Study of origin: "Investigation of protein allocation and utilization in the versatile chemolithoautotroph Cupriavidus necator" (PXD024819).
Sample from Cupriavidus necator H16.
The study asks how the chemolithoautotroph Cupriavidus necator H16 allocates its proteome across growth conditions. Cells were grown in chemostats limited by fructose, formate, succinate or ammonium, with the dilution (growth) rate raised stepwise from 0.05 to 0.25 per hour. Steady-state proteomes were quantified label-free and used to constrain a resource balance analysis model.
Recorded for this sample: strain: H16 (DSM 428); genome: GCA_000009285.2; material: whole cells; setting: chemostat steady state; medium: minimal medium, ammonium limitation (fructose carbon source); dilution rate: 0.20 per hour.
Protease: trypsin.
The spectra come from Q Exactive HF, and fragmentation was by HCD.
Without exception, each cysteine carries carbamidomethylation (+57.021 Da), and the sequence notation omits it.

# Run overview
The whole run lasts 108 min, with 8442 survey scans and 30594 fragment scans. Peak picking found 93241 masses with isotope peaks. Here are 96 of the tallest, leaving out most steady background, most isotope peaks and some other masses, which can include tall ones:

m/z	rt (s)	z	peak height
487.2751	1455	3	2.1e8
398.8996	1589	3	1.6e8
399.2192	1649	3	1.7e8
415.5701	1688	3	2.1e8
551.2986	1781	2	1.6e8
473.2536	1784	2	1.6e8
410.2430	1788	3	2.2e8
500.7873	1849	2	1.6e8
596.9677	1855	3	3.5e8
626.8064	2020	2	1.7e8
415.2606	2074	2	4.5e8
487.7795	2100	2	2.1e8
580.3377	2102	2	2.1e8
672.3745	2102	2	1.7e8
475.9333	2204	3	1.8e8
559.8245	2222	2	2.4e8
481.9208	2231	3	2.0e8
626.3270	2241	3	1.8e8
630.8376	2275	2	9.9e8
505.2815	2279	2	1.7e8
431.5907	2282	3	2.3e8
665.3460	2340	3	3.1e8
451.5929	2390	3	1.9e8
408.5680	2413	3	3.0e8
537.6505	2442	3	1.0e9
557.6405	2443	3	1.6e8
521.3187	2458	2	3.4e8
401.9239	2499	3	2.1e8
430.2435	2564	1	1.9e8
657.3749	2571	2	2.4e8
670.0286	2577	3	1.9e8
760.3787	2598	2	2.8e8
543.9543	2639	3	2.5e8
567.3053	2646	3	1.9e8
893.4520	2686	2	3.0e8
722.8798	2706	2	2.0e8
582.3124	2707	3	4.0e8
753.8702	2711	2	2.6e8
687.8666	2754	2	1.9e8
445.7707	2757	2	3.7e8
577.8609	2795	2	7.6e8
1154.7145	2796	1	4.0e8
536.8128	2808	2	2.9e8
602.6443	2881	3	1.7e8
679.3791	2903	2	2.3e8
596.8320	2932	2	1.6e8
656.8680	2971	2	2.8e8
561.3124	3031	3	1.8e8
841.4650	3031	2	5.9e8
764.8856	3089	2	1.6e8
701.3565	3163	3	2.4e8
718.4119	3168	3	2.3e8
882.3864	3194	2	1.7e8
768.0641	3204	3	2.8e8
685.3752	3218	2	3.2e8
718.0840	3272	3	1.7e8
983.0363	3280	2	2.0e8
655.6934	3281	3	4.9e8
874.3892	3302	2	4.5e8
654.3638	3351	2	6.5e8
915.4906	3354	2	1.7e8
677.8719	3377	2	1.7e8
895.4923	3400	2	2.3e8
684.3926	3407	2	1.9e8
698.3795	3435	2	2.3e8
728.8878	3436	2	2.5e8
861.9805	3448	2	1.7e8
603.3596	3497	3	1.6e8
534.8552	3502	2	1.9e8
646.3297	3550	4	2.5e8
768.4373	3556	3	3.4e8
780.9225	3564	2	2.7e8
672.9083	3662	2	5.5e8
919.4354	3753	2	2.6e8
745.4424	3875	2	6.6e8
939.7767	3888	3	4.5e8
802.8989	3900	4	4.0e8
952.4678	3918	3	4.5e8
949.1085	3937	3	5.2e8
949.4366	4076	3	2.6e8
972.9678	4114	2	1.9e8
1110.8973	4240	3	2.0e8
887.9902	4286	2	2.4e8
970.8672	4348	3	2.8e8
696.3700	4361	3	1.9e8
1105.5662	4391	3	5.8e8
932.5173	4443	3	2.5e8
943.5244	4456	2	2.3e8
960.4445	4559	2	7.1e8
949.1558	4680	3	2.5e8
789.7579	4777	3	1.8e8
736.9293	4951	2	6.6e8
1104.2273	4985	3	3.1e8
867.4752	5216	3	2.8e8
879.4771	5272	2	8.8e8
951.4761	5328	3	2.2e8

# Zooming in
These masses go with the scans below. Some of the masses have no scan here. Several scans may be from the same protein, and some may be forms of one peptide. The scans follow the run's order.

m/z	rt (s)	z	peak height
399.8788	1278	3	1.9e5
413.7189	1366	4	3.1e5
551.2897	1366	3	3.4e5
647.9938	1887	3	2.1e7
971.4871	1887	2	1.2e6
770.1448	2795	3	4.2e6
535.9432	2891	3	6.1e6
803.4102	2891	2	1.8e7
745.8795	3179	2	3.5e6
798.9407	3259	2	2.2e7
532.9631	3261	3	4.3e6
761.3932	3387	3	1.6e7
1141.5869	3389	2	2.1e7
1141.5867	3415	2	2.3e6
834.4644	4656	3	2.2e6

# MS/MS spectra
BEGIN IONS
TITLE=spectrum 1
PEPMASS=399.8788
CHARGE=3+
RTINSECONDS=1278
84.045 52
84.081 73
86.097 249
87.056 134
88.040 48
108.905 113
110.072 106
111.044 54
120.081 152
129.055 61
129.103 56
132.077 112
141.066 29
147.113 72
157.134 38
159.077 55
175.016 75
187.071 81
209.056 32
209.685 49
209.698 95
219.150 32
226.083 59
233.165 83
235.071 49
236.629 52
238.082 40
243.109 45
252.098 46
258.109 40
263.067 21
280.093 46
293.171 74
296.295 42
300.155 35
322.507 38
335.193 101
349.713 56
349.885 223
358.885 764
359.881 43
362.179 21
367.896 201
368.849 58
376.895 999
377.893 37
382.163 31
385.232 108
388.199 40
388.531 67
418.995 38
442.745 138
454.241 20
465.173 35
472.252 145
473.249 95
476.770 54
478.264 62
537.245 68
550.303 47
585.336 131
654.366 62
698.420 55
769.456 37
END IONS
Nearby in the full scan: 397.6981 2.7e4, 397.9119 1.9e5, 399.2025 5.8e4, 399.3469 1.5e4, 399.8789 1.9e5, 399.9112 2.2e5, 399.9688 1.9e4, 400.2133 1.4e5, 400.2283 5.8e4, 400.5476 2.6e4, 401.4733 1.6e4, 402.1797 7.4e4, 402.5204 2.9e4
Top candidate: NQADALIHSTK, 0.99
Source protein: Chaperone protein DnaK (dnaK, Q0K757)
Fragment matches: 86.10 L/I immonium, 472.25 y4, 442.75 y8^2, 87.06 a1, 585.34 y5, 385.23 y7^2, 110.07 H immonium, 335.19 y3, 293.17 y5^2, 84.08 K-NH3 immonium, 147.11 y1, 478.26 y9^2, 226.08 b2-NH3, 129.10 y1-H2O, 349.71 y6^2, 698.42 y6, 84.05 Q-NH3 immonium, 236.63 y4^2, 88.04 D immonium, 243.11 b2, 258.11 ADA internal, 769.46 y7, 300.16 DAL internal, 454.24 y4-H2O

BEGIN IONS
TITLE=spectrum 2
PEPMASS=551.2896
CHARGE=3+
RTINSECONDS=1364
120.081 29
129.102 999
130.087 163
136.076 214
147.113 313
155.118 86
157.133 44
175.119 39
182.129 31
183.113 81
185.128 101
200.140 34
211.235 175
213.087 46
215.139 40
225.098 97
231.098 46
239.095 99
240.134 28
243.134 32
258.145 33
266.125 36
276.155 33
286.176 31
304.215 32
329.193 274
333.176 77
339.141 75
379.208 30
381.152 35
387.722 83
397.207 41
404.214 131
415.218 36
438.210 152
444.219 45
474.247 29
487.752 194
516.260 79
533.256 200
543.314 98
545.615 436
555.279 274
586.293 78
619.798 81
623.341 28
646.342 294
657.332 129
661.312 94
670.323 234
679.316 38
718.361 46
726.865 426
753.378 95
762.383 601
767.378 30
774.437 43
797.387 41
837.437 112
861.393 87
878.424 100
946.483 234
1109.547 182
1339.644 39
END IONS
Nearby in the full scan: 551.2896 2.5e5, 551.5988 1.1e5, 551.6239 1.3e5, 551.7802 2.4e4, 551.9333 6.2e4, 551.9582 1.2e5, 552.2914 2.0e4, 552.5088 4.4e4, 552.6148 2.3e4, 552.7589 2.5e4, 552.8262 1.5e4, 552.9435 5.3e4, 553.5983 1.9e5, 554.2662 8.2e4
Top candidate: KALTEYGDKLEAGEK, 0.99
Source protein: Chaperone protein DnaK (dnaK, Q0K757)
Fragment matches: 129.10 y1-H2O, 762.38 y14^2, 545.62 parent-NH3^3, 726.87 y13^2, 147.11 y1, 646.34 y6, 555.28 y10^2, 946.48 y9, 670.32 y12^2, 136.08 Y immonium, 533.26 y5, 1109.55 y10, 130.09 y1-NH3, 404.21 y4, 185.13 AL internal, 878.42 b8, 543.31 b5, 753.38 b14^2, 661.31 y12-H2O^2, 861.39 b8-NH3, 387.72 y7^2, 183.11 b2-NH3, 619.80 y11^2, 333.18 y3, 231.10 TE internal, 213.09 TE-H2O internal, 157.13 AL-CO internal, 774.44 y7, 215.14 LT internal, 1339.64 y12, 415.22 ALTE internal, 200.14 b2, 276.16 y2, 258.15 y2-H2O, 243.13 LE internal, 182.13 b2-H2O, 286.18 ALT internal, 379.21 y7-NH3^2

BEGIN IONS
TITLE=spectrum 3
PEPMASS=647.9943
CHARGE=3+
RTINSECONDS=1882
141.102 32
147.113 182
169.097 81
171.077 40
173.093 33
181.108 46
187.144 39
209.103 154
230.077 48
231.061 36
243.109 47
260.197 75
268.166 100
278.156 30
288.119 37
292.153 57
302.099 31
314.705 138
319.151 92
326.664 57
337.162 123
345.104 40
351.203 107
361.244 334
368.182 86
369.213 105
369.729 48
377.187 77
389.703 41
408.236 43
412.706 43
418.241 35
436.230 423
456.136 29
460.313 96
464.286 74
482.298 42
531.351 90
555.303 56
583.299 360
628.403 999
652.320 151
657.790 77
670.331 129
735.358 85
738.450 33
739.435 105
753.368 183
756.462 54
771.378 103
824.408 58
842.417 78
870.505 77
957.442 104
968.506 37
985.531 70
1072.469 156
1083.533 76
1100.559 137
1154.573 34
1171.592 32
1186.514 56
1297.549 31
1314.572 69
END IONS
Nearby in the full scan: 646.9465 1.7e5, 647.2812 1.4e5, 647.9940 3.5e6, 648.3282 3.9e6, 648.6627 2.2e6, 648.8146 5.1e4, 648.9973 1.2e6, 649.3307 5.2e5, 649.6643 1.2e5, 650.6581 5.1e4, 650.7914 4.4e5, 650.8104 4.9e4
Top candidate: HAQVFSTADDNQPAVTIK, 0.99
Source protein: Chaperone protein DnaK (dnaK, Q0K757)
Fragment matches: 628.40 y6, 436.23 b4, 583.30 b5, 361.24 y3, 753.37 b7-H2O, 147.11 y1, 1072.47 b10, 209.10 b2, 652.32 b6-H2O, 314.71 y6^2, 1100.56 y10, 670.33 b6, 337.16 b3, 369.21 PAVT internal, 739.44 y7-NH3, 957.44 b9, 771.38 b7, 268.17 PAV internal, 460.31 y4, 319.15 b3-H2O, 531.35 y5, 169.10 PA internal, 842.42 b8, 377.19 b7-H2O^2, 657.79 b12^2, 870.51 y8, 1083.53 y10-NH3, 260.20 y2, 985.53 y9, 1314.57 b12, 824.41 b8-H2O, 326.66 b6-H2O^2, 292.15 b5^2, 555.30 a5, 1186.51 b11, 756.46 y7, 369.73 y7-H2O^2, 230.08 DN internal, 243.11 NQ internal, 181.11 a2, 408.24 a4, 412.71 b8-H2O^2, 482.30 PAVTI internal, 345.10 DDN internal, 288.12 TAD internal, 968.51 y9-NH3, 231.06 DD internal, 1154.57 y11-NH3, 738.45 y7-H2O, 173.09 TA internal, 1171.59 y11, 141.10 PA-CO internal, 302.10 ADD internal, 1297.55 b12-NH3

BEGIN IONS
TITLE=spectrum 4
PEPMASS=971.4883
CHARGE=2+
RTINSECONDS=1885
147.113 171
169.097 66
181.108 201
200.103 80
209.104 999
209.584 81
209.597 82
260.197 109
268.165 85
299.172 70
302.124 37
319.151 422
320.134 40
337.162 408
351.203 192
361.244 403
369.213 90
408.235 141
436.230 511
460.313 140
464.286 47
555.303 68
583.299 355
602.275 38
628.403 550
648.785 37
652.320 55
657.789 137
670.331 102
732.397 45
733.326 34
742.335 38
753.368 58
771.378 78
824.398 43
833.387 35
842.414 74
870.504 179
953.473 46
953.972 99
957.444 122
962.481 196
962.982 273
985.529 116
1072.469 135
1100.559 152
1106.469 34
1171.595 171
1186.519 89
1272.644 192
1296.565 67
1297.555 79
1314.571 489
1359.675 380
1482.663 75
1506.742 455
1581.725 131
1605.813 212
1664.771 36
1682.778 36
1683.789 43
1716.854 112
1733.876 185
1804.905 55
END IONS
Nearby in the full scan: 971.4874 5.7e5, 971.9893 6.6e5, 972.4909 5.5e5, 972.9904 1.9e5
The same neutral mass as scan 3, at another charge and at about the same time. Shared peaks include scan 3's y2, y3, y4, y6, y8, y9, y10 and y11.
Top candidate: HAQVFSTADDNQPAVTIK, 0.99
Source protein: Chaperone protein DnaK (dnaK, Q0K757)
Fragment matches: 209.10 b2, 628.40 y6, 436.23 b4, 1314.57 b12, 1506.74 y14, 319.15 b3-H2O, 337.16 b3, 361.24 y3, 1359.68 y13, 583.30 b5, 962.98 parent-NH3^2, 1605.81 y15, 181.11 a2, 962.48 parent-H2O^2, 1272.64 y12, 1733.88 y16, 870.50 y8, 1171.60 y11, 147.11 y1, 1100.56 y10, 408.24 a4, 460.31 y4, 657.79 b12^2, 1072.47 b10, 1581.73 b15, 957.44 b9, 985.53 y9, 1716.85 y16-NH3, 260.20 y2, 670.33 b6, 369.21 PAVT internal, 1186.52 b11, 268.17 PAV internal, 200.10 AQ internal, 1297.56 b12-NH3, 771.38 b7, 1482.66 b14, 842.41 b8, 299.17 AQV internal, 555.30 a5, 1296.57 b12-H2O, 169.10 PA internal, 753.37 b7-H2O, 652.32 b6-H2O, 1804.91 y17, 1683.79 b16 M+1, 824.40 b8-H2O, 320.13 b3-NH3, 648.79 b12-H2O^2, 1682.78 b16, 1664.77 b16-H2O, 733.33 b14-NH3^2

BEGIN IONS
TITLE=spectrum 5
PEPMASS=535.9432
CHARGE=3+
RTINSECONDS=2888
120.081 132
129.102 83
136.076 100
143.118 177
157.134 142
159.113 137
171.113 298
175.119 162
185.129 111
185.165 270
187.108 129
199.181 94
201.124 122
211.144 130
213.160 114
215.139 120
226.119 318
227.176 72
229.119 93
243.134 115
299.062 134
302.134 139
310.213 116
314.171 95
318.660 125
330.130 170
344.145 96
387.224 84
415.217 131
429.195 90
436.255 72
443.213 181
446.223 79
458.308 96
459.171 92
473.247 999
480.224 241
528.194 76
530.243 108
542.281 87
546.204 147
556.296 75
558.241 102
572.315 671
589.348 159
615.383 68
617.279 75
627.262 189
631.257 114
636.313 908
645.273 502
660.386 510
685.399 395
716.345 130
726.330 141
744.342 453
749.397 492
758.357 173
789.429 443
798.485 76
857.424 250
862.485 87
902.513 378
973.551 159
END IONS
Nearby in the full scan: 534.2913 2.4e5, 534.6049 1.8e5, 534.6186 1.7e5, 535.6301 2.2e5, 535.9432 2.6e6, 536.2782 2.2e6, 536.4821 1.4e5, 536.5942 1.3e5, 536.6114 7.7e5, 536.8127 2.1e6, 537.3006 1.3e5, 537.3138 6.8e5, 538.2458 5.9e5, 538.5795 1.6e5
Top candidate: VSDIDDVILVGGM[Oxidation]TR, 0.99
Source protein: Chaperone protein DnaK (dnaK, Q0K757)
Fragment matches: 473.25 y5-CH4SO, 636.31 y6, 572.32 y6-CH4SO, 645.27 b6, 749.40 y7, 744.34 b7, 685.40 y7-CH4SO, 857.42 b8, 480.22 y4, 627.26 b6-H2O, 443.21 IDDV internal, 330.13 DDV internal, 175.12 y1, 726.33 b7-H2O, 302.13 b3, 159.11 a2, 415.22 b4, 716.35 a7, 187.11 b2, 318.66 y6^2, 530.24 b5, 344.15 DID internal, 459.17 DIDD internal, 862.49 y8, 387.22 a4, 798.49 y8-CH4SO, 617.28 a6
Likely also present: VALEAMVLAR/2 at m/z 536.81, with 171.11 b2, 458.31 y4, 589.35 y5, 660.39 y6, 789.43 y7, 902.51 y8, 973.55 y9

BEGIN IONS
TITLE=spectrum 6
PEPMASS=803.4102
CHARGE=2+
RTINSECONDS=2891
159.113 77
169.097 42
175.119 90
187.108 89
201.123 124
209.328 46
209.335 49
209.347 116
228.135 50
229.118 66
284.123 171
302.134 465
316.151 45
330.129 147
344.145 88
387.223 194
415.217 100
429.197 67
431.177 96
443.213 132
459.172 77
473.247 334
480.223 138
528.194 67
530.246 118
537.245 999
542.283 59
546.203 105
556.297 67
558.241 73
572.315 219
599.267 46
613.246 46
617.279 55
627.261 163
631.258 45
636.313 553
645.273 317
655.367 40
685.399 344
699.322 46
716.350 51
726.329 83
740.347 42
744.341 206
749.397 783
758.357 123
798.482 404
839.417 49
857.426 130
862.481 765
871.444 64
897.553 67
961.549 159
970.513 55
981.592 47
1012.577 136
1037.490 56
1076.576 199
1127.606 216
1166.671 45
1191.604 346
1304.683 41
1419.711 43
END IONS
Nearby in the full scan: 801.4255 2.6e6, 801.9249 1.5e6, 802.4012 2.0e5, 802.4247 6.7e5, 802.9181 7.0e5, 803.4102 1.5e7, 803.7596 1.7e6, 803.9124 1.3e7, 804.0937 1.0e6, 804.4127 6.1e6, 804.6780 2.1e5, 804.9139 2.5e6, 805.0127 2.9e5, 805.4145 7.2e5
Same neutral mass as scan 5, at another charge and at about the same time. Recurring here: that scan's b6, b7, b8, y1, y4, y6, y7 and y8.
Top candidate: VSDIDDVILVGGM[Oxidation]TR, 0.99
Source protein: Chaperone protein DnaK (dnaK, Q0K757)
Fragment matches: 537.25 y5, 749.40 y7, 862.48 y8, 636.31 y6, 302.13 b3, 798.48 y8-CH4SO, 1191.60 y11, 685.40 y7-CH4SO, 473.25 y5-CH4SO, 645.27 b6, 572.32 y6-CH4SO, 1127.61 y11-CH4SO, 744.34 b7, 1076.58 y10, 387.22 a4, 284.12 b3-H2O, 627.26 b6-H2O, 961.55 y9, 330.13 DDV internal, 480.22 y4, 1012.58 y10-CH4SO, 443.21 IDDV internal, 857.43 b8, 201.12 DI-CO internal, 530.25 b5, 415.22 b4, 431.18 SDID internal, 175.12 y1, 187.11 b2, 344.15 DID internal, 726.33 b7-H2O, 459.17 DIDD internal, 159.11 a2, 897.55 y9-CH4SO, 229.12 DI internal, 970.51 b9, 617.28 a6, 716.35 a7, 839.42 b8-H2O, 316.15 SDI internal, 1419.71 y13, 169.10 b2-H2O, 1304.68 y12

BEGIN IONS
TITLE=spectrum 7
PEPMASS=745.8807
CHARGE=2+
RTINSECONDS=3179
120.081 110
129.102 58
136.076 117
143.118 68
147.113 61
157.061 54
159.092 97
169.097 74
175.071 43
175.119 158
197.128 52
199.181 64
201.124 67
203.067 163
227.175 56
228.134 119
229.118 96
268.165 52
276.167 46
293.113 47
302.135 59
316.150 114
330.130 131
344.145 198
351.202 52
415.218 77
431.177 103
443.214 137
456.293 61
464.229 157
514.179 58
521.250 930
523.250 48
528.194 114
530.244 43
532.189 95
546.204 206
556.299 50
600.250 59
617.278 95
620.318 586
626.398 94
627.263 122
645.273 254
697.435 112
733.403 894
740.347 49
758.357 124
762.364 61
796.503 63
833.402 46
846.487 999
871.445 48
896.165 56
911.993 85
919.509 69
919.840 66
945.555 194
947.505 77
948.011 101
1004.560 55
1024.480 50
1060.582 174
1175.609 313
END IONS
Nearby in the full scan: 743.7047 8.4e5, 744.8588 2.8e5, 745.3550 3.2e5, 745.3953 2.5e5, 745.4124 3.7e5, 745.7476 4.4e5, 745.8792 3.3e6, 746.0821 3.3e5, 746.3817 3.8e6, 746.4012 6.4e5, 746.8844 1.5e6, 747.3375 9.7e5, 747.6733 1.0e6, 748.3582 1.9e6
Compared with scan 6, the neutral mass is about 115.06 Da lighter. The peaks in common include that scan's y1. Shifted by that mass: that scan's y6 to 521.25 (y5 here), y9 to 846.49 (y8 here).
Top candidate: SDIDDVILVGGMTR, 0.99
Source protein: Chaperone protein DnaK (dnaK, Q0K757)
Fragment matches: 846.49 y8, 521.25 y5, 733.40 y7, 620.32 y6, 1175.61 y11, 645.27 b6, 546.20 b5, 344.15 DID internal, 945.56 y9, 1060.58 y10, 203.07 b2, 175.12 y1, 464.23 y4, 443.21 IDDV internal, 330.13 DDV internal, 758.36 b7, 627.26 b6-H2O, 316.15 b3, 528.19 b5-H2O, 431.18 b4, 229.12 DI internal, 617.28 a6, 201.12 DI-CO internal, 199.18 IL-CO internal, 227.18 IL internal, 740.35 b7-H2O, 871.45 b8, 276.17 y2, 175.07 a2

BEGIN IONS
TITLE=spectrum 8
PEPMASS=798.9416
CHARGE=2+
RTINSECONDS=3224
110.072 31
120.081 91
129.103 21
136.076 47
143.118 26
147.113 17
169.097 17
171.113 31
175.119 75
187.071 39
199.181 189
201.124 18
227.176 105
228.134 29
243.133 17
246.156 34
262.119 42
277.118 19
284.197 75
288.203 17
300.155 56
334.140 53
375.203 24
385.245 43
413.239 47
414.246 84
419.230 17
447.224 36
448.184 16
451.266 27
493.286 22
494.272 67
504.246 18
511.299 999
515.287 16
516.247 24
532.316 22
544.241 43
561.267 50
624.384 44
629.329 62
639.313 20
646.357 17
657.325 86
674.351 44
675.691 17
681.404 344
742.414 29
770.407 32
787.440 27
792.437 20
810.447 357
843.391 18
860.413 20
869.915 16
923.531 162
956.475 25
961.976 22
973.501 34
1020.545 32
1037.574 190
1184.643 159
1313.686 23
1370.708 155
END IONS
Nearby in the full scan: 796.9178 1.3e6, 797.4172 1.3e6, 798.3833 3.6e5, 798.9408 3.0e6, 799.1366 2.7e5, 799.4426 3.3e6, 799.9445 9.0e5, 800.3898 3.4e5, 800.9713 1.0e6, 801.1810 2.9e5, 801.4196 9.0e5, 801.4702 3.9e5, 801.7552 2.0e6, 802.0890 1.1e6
Top candidate: LLGEFNLEGIPPAAR, 0.99
Source protein: Chaperone protein DnaK (dnaK, Q0K757)
Fragment matches: 511.30 y5, 810.45 y8, 681.40 y7, 1037.57 y10, 199.18 a2, 923.53 y9, 1184.64 y11, 1370.71 y13, 227.18 b2, 120.08 F immonium, 657.33 b6-NH3, 414.25 y4, 175.12 y1, 284.20 b3, 494.27 y5-NH3, 300.16 LGE internal, 334.14 GEF internal, 413.24 b4, 674.35 b6, 624.38 y6, 385.25 a4, 262.12 FN internal, 187.07 GE internal, 447.22 LGEF internal, 246.16 y2, 973.50 b9, 1020.55 y10-NH3, 770.41 b7-NH3, 171.11 LG internal, 228.13 NL internal, 787.44 b7, 143.12 LG-CO internal, 956.48 b9-NH3, 375.20 FNL internal, 1313.69 y12, 792.44 y8-H2O, 277.12 EF internal, 504.25 EFNL internal, 646.36 a6, 169.10 PA internal, 243.13 LE internal, 448.18 GEFN internal

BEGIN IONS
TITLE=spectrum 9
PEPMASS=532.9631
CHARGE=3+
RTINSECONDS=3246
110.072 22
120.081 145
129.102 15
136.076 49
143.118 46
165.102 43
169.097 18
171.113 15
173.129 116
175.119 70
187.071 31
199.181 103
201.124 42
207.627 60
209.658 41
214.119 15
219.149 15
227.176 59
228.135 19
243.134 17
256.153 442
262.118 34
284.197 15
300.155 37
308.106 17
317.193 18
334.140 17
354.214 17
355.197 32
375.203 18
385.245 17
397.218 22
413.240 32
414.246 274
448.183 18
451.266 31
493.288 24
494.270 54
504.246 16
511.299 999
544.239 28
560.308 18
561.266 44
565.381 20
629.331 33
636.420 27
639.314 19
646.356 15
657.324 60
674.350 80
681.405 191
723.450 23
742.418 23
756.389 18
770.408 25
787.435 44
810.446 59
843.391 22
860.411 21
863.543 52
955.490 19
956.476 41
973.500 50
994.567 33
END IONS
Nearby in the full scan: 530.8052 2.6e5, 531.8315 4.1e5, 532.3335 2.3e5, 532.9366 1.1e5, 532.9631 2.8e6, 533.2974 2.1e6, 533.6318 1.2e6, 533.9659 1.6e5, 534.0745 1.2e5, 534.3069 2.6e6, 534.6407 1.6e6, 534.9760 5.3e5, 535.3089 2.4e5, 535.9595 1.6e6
The same neutral mass as scan 8, in a different charge state and at about the same time. Recurring here: scan 8's b6, b7, b9, y1, y4, y5, y7 and y8.
Top candidate: LLGEFNLEGIPPAAR, 0.99
Source protein: Chaperone protein DnaK (dnaK, Q0K757)
Fragment matches: 511.30 y5, 256.15 y5^2, 414.25 y4, 681.41 y7, 120.08 F immonium, 199.18 a2, 674.35 b6, 175.12 y1, 657.32 b6-NH3, 207.63 y4^2, 227.18 b2, 810.45 y8, 494.27 y5-NH3, 973.50 b9, 143.12 LG-CO internal, 787.44 b7, 956.48 b9-NH3, 300.16 LGE internal, 262.12 FN internal, 413.24 b4, 187.07 GE internal, 770.41 b7-NH3, 397.22 y4-NH3, 228.14 NL internal, 955.49 b9-H2O, 375.20 FNL internal, 448.18 GEFN internal, 560.31 b5, 317.19 y3, 169.10 PA internal, 243.13 LE internal, 385.25 a4, 334.14 GEF internal, 504.25 EFNL internal, 646.36 a6, 284.20 b3, 171.11 LG internal

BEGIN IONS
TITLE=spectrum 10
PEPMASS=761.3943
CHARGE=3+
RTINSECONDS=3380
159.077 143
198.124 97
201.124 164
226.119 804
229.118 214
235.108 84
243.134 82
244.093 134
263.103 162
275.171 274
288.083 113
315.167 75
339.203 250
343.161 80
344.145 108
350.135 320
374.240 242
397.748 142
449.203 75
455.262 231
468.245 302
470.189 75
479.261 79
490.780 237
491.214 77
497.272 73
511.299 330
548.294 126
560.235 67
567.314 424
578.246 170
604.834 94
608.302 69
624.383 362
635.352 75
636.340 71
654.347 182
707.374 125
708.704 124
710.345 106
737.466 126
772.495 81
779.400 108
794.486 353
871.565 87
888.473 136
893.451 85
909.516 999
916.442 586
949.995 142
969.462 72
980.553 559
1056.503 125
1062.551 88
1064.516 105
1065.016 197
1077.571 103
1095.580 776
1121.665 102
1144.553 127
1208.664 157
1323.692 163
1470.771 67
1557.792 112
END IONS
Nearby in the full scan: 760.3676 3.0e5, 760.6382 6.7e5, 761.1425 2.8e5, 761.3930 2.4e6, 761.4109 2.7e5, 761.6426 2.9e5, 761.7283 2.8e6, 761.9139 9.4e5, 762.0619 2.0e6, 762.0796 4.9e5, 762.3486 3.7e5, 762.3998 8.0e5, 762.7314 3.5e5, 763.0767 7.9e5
Top candidate: GTPQIEVSFDIDAN[Deamidated]GILHVGAK, 0.99
Source protein: Chaperone protein DnaK (dnaK, Q0K757)
Fragment matches: 909.52 y9, 226.12 PQ internal, 1095.58 y11, 980.55 y10, 567.31 PQIEV internal, 624.38 y6, 794.49 y8, 511.30 y5, 350.14 SFD internal, 468.25 PQIE internal, 275.17 y3, 339.20 PQI internal, 374.24 y4, 490.78 y10^2, 455.26 y9^2, 229.12 EV internal, 654.35 PQIEVS internal, 201.12 y2-NH3, 1323.69 y13, 263.10 FD internal, 1208.66 y12, 159.08 b2, 397.75 y8^2, 950.00 y18^2, 244.09 AN[Deamidated]G internal, 548.29 y11^2, 737.47 y7, 707.37 b7-H2O, 1056.50 b10-H2O, 708.70 y20^3, 1557.79 y15, 779.40 y15^2, 344.15 DID internal, 1077.57 y11-H2O, 198.12 PQ-CO internal, 604.83 y12^2, 1062.55 y20^2, 893.45 y17^2, 235.11 SF internal, 243.13 IE internal, 479.26 b5-H2O, 491.21 FDID internal, 449.20 VSFD internal, 497.27 b5, 608.30 b6-H2O, 1470.77 y14

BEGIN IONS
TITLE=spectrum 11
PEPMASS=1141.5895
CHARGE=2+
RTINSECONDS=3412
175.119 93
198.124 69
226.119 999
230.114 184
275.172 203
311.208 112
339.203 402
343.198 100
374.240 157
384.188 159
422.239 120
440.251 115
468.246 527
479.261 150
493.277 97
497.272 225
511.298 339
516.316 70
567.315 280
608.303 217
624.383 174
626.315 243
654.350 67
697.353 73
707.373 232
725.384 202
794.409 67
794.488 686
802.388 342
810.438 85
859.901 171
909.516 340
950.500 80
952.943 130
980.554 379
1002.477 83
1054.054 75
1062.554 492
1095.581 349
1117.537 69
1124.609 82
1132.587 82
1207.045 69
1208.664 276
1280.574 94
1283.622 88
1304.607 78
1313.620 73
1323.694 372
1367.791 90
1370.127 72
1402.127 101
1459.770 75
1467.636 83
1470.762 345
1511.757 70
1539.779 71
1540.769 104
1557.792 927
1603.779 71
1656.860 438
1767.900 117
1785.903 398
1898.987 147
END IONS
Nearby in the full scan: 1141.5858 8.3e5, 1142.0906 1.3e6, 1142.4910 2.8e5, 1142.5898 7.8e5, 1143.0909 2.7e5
The same neutral mass as scan 10, in a different charge state. Recurring here: that scan's y9, y10, y11, y12, y13, y14, y15 and y20^2.
Top candidate: GTPQIEVSFDIDAN[Deamidated]GILHVGAK, 0.99
Source protein: Chaperone protein DnaK (dnaK, Q0K757)
Fragment matches: 226.12 PQ internal, 1557.79 y15, 794.49 y8, 468.25 PQIE internal, 1062.55 y20^2, 1656.86 y16, 339.20 PQI internal, 1785.90 y17, 980.55 y10, 1323.69 y13, 1095.58 y11, 1470.76 y14, 909.52 y9, 511.30 y5, 567.32 PQIEV internal, 1208.66 y12, 626.32 b6, 707.37 b7-H2O, 497.27 b5, 608.30 b6-H2O, 275.17 y3, 725.38 b7, 624.38 y6, 384.19 b4, 374.24 y4, 479.26 b5-H2O, 1898.99 y18, 1767.90 y17-H2O, 440.25 TPQI internal, 1540.77 y15-NH3, 1132.59 parent-H2O^2, 1539.78 y15-H2O, 198.12 PQ-CO internal, 794.41 b8-H2O, 654.35 PQIEVS internal

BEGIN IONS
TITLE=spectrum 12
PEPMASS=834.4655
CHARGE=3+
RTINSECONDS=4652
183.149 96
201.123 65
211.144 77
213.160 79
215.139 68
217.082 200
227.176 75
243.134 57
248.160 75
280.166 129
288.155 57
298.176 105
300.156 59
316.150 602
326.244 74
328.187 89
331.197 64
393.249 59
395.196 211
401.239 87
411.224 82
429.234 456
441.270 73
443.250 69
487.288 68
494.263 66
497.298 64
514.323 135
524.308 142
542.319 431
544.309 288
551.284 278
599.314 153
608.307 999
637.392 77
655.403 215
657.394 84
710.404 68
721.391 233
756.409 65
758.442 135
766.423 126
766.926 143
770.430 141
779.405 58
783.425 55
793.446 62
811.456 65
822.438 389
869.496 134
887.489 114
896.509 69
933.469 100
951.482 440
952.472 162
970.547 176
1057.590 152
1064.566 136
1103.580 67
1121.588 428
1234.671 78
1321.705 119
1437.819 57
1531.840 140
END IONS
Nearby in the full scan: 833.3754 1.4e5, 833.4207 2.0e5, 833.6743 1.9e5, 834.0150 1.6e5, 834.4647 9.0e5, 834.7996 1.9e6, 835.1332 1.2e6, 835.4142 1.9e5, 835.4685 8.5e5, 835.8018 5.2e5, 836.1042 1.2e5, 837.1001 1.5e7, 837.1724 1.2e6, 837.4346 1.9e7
Top candidate: TDVLLLDVTPLSLGIETLGGVM[Oxidation]TK, 0.99
Source protein: Chaperone protein DnaK (dnaK, Q0K757)
Fragment matches: 608.31 y6, 316.15 b3, 429.23 b4, 951.48 y9, 542.32 b5, 1121.59 y11, 822.44 y8, 544.31 y6-CH4SO, 551.28 y5, 721.39 y7, 655.40 b6, 395.20 y3, 217.08 b2, 970.55 b9, 1057.59 y11-CH4SO, 766.93 y15^2 M+1, 524.31 b5-H2O, 770.43 b7, 1531.84 y15, 1064.57 y10, 514.32 a5, 758.44 y8-CH4SO, 869.50 b8, 280.17 VTP-H2O internal, 766.42 y15^2, 1321.71 y13, 887.49 y9-CH4SO, 298.18 VTP internal, 933.47 y9-H2O, 183.15 PL-CO internal, 328.19 DVL internal, 401.24 a4, 657.39 y7-CH4SO, 411.22 b4-H2O, 213.16 VL internal, 1234.67 y12, 637.39 b6-H2O, 211.14 PL internal, 248.16 y2, 227.18 LL internal, 326.24 VLL internal, 441.27 DVLL internal, 487.29 y5-CH4SO, 215.14 TL internal, 1103.58 y11-H2O, 494.26 y4, 201.12 VT internal, 331.20 y3-CH4SO, 300.16 GIE internal, 243.13 IE internal, 288.16 a3, 1437.82 b14

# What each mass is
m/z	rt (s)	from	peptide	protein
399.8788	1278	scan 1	NQADALIHSTK	dnaK
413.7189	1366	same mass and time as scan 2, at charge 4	KALTEYGDKLEAGEK	dnaK
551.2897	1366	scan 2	KALTEYGDKLEAGEK	dnaK
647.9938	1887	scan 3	HAQVFSTADDNQPAVTIK	dnaK
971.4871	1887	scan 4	HAQVFSTADDNQPAVTIK	dnaK
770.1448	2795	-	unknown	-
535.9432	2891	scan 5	VSDIDDVILVGGM[Oxidation]TR	dnaK
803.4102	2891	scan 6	VSDIDDVILVGGM[Oxidation]TR	dnaK
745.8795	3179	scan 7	SDIDDVILVGGMTR	dnaK
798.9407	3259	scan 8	LLGEFNLEGIPPAAR	dnaK
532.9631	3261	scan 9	LLGEFNLEGIPPAAR	dnaK
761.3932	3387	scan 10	GTPQIEVSFDIDAN[Deamidated]GILHVGAK	dnaK
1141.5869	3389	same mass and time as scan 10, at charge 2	GTPQIEVSFDIDAN[Deamidated]GILHVGAK	dnaK
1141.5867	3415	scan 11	GTPQIEVSFDIDAN[Deamidated]GILHVGAK	dnaK
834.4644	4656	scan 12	TDVLLLDVTPLSLGIETLGGVM[Oxidation]TK	dnaK

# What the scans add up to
- Scans 1, 2, 3, 4, 5, 6, 7, 8, 9, 10, 11 and 12: 8 peptides of Chaperone protein DnaK (dnaK, Q0K757). These scans cover residues 332-346, 388-411, 423-440, 454-490 and 538-563 of its 650 residues.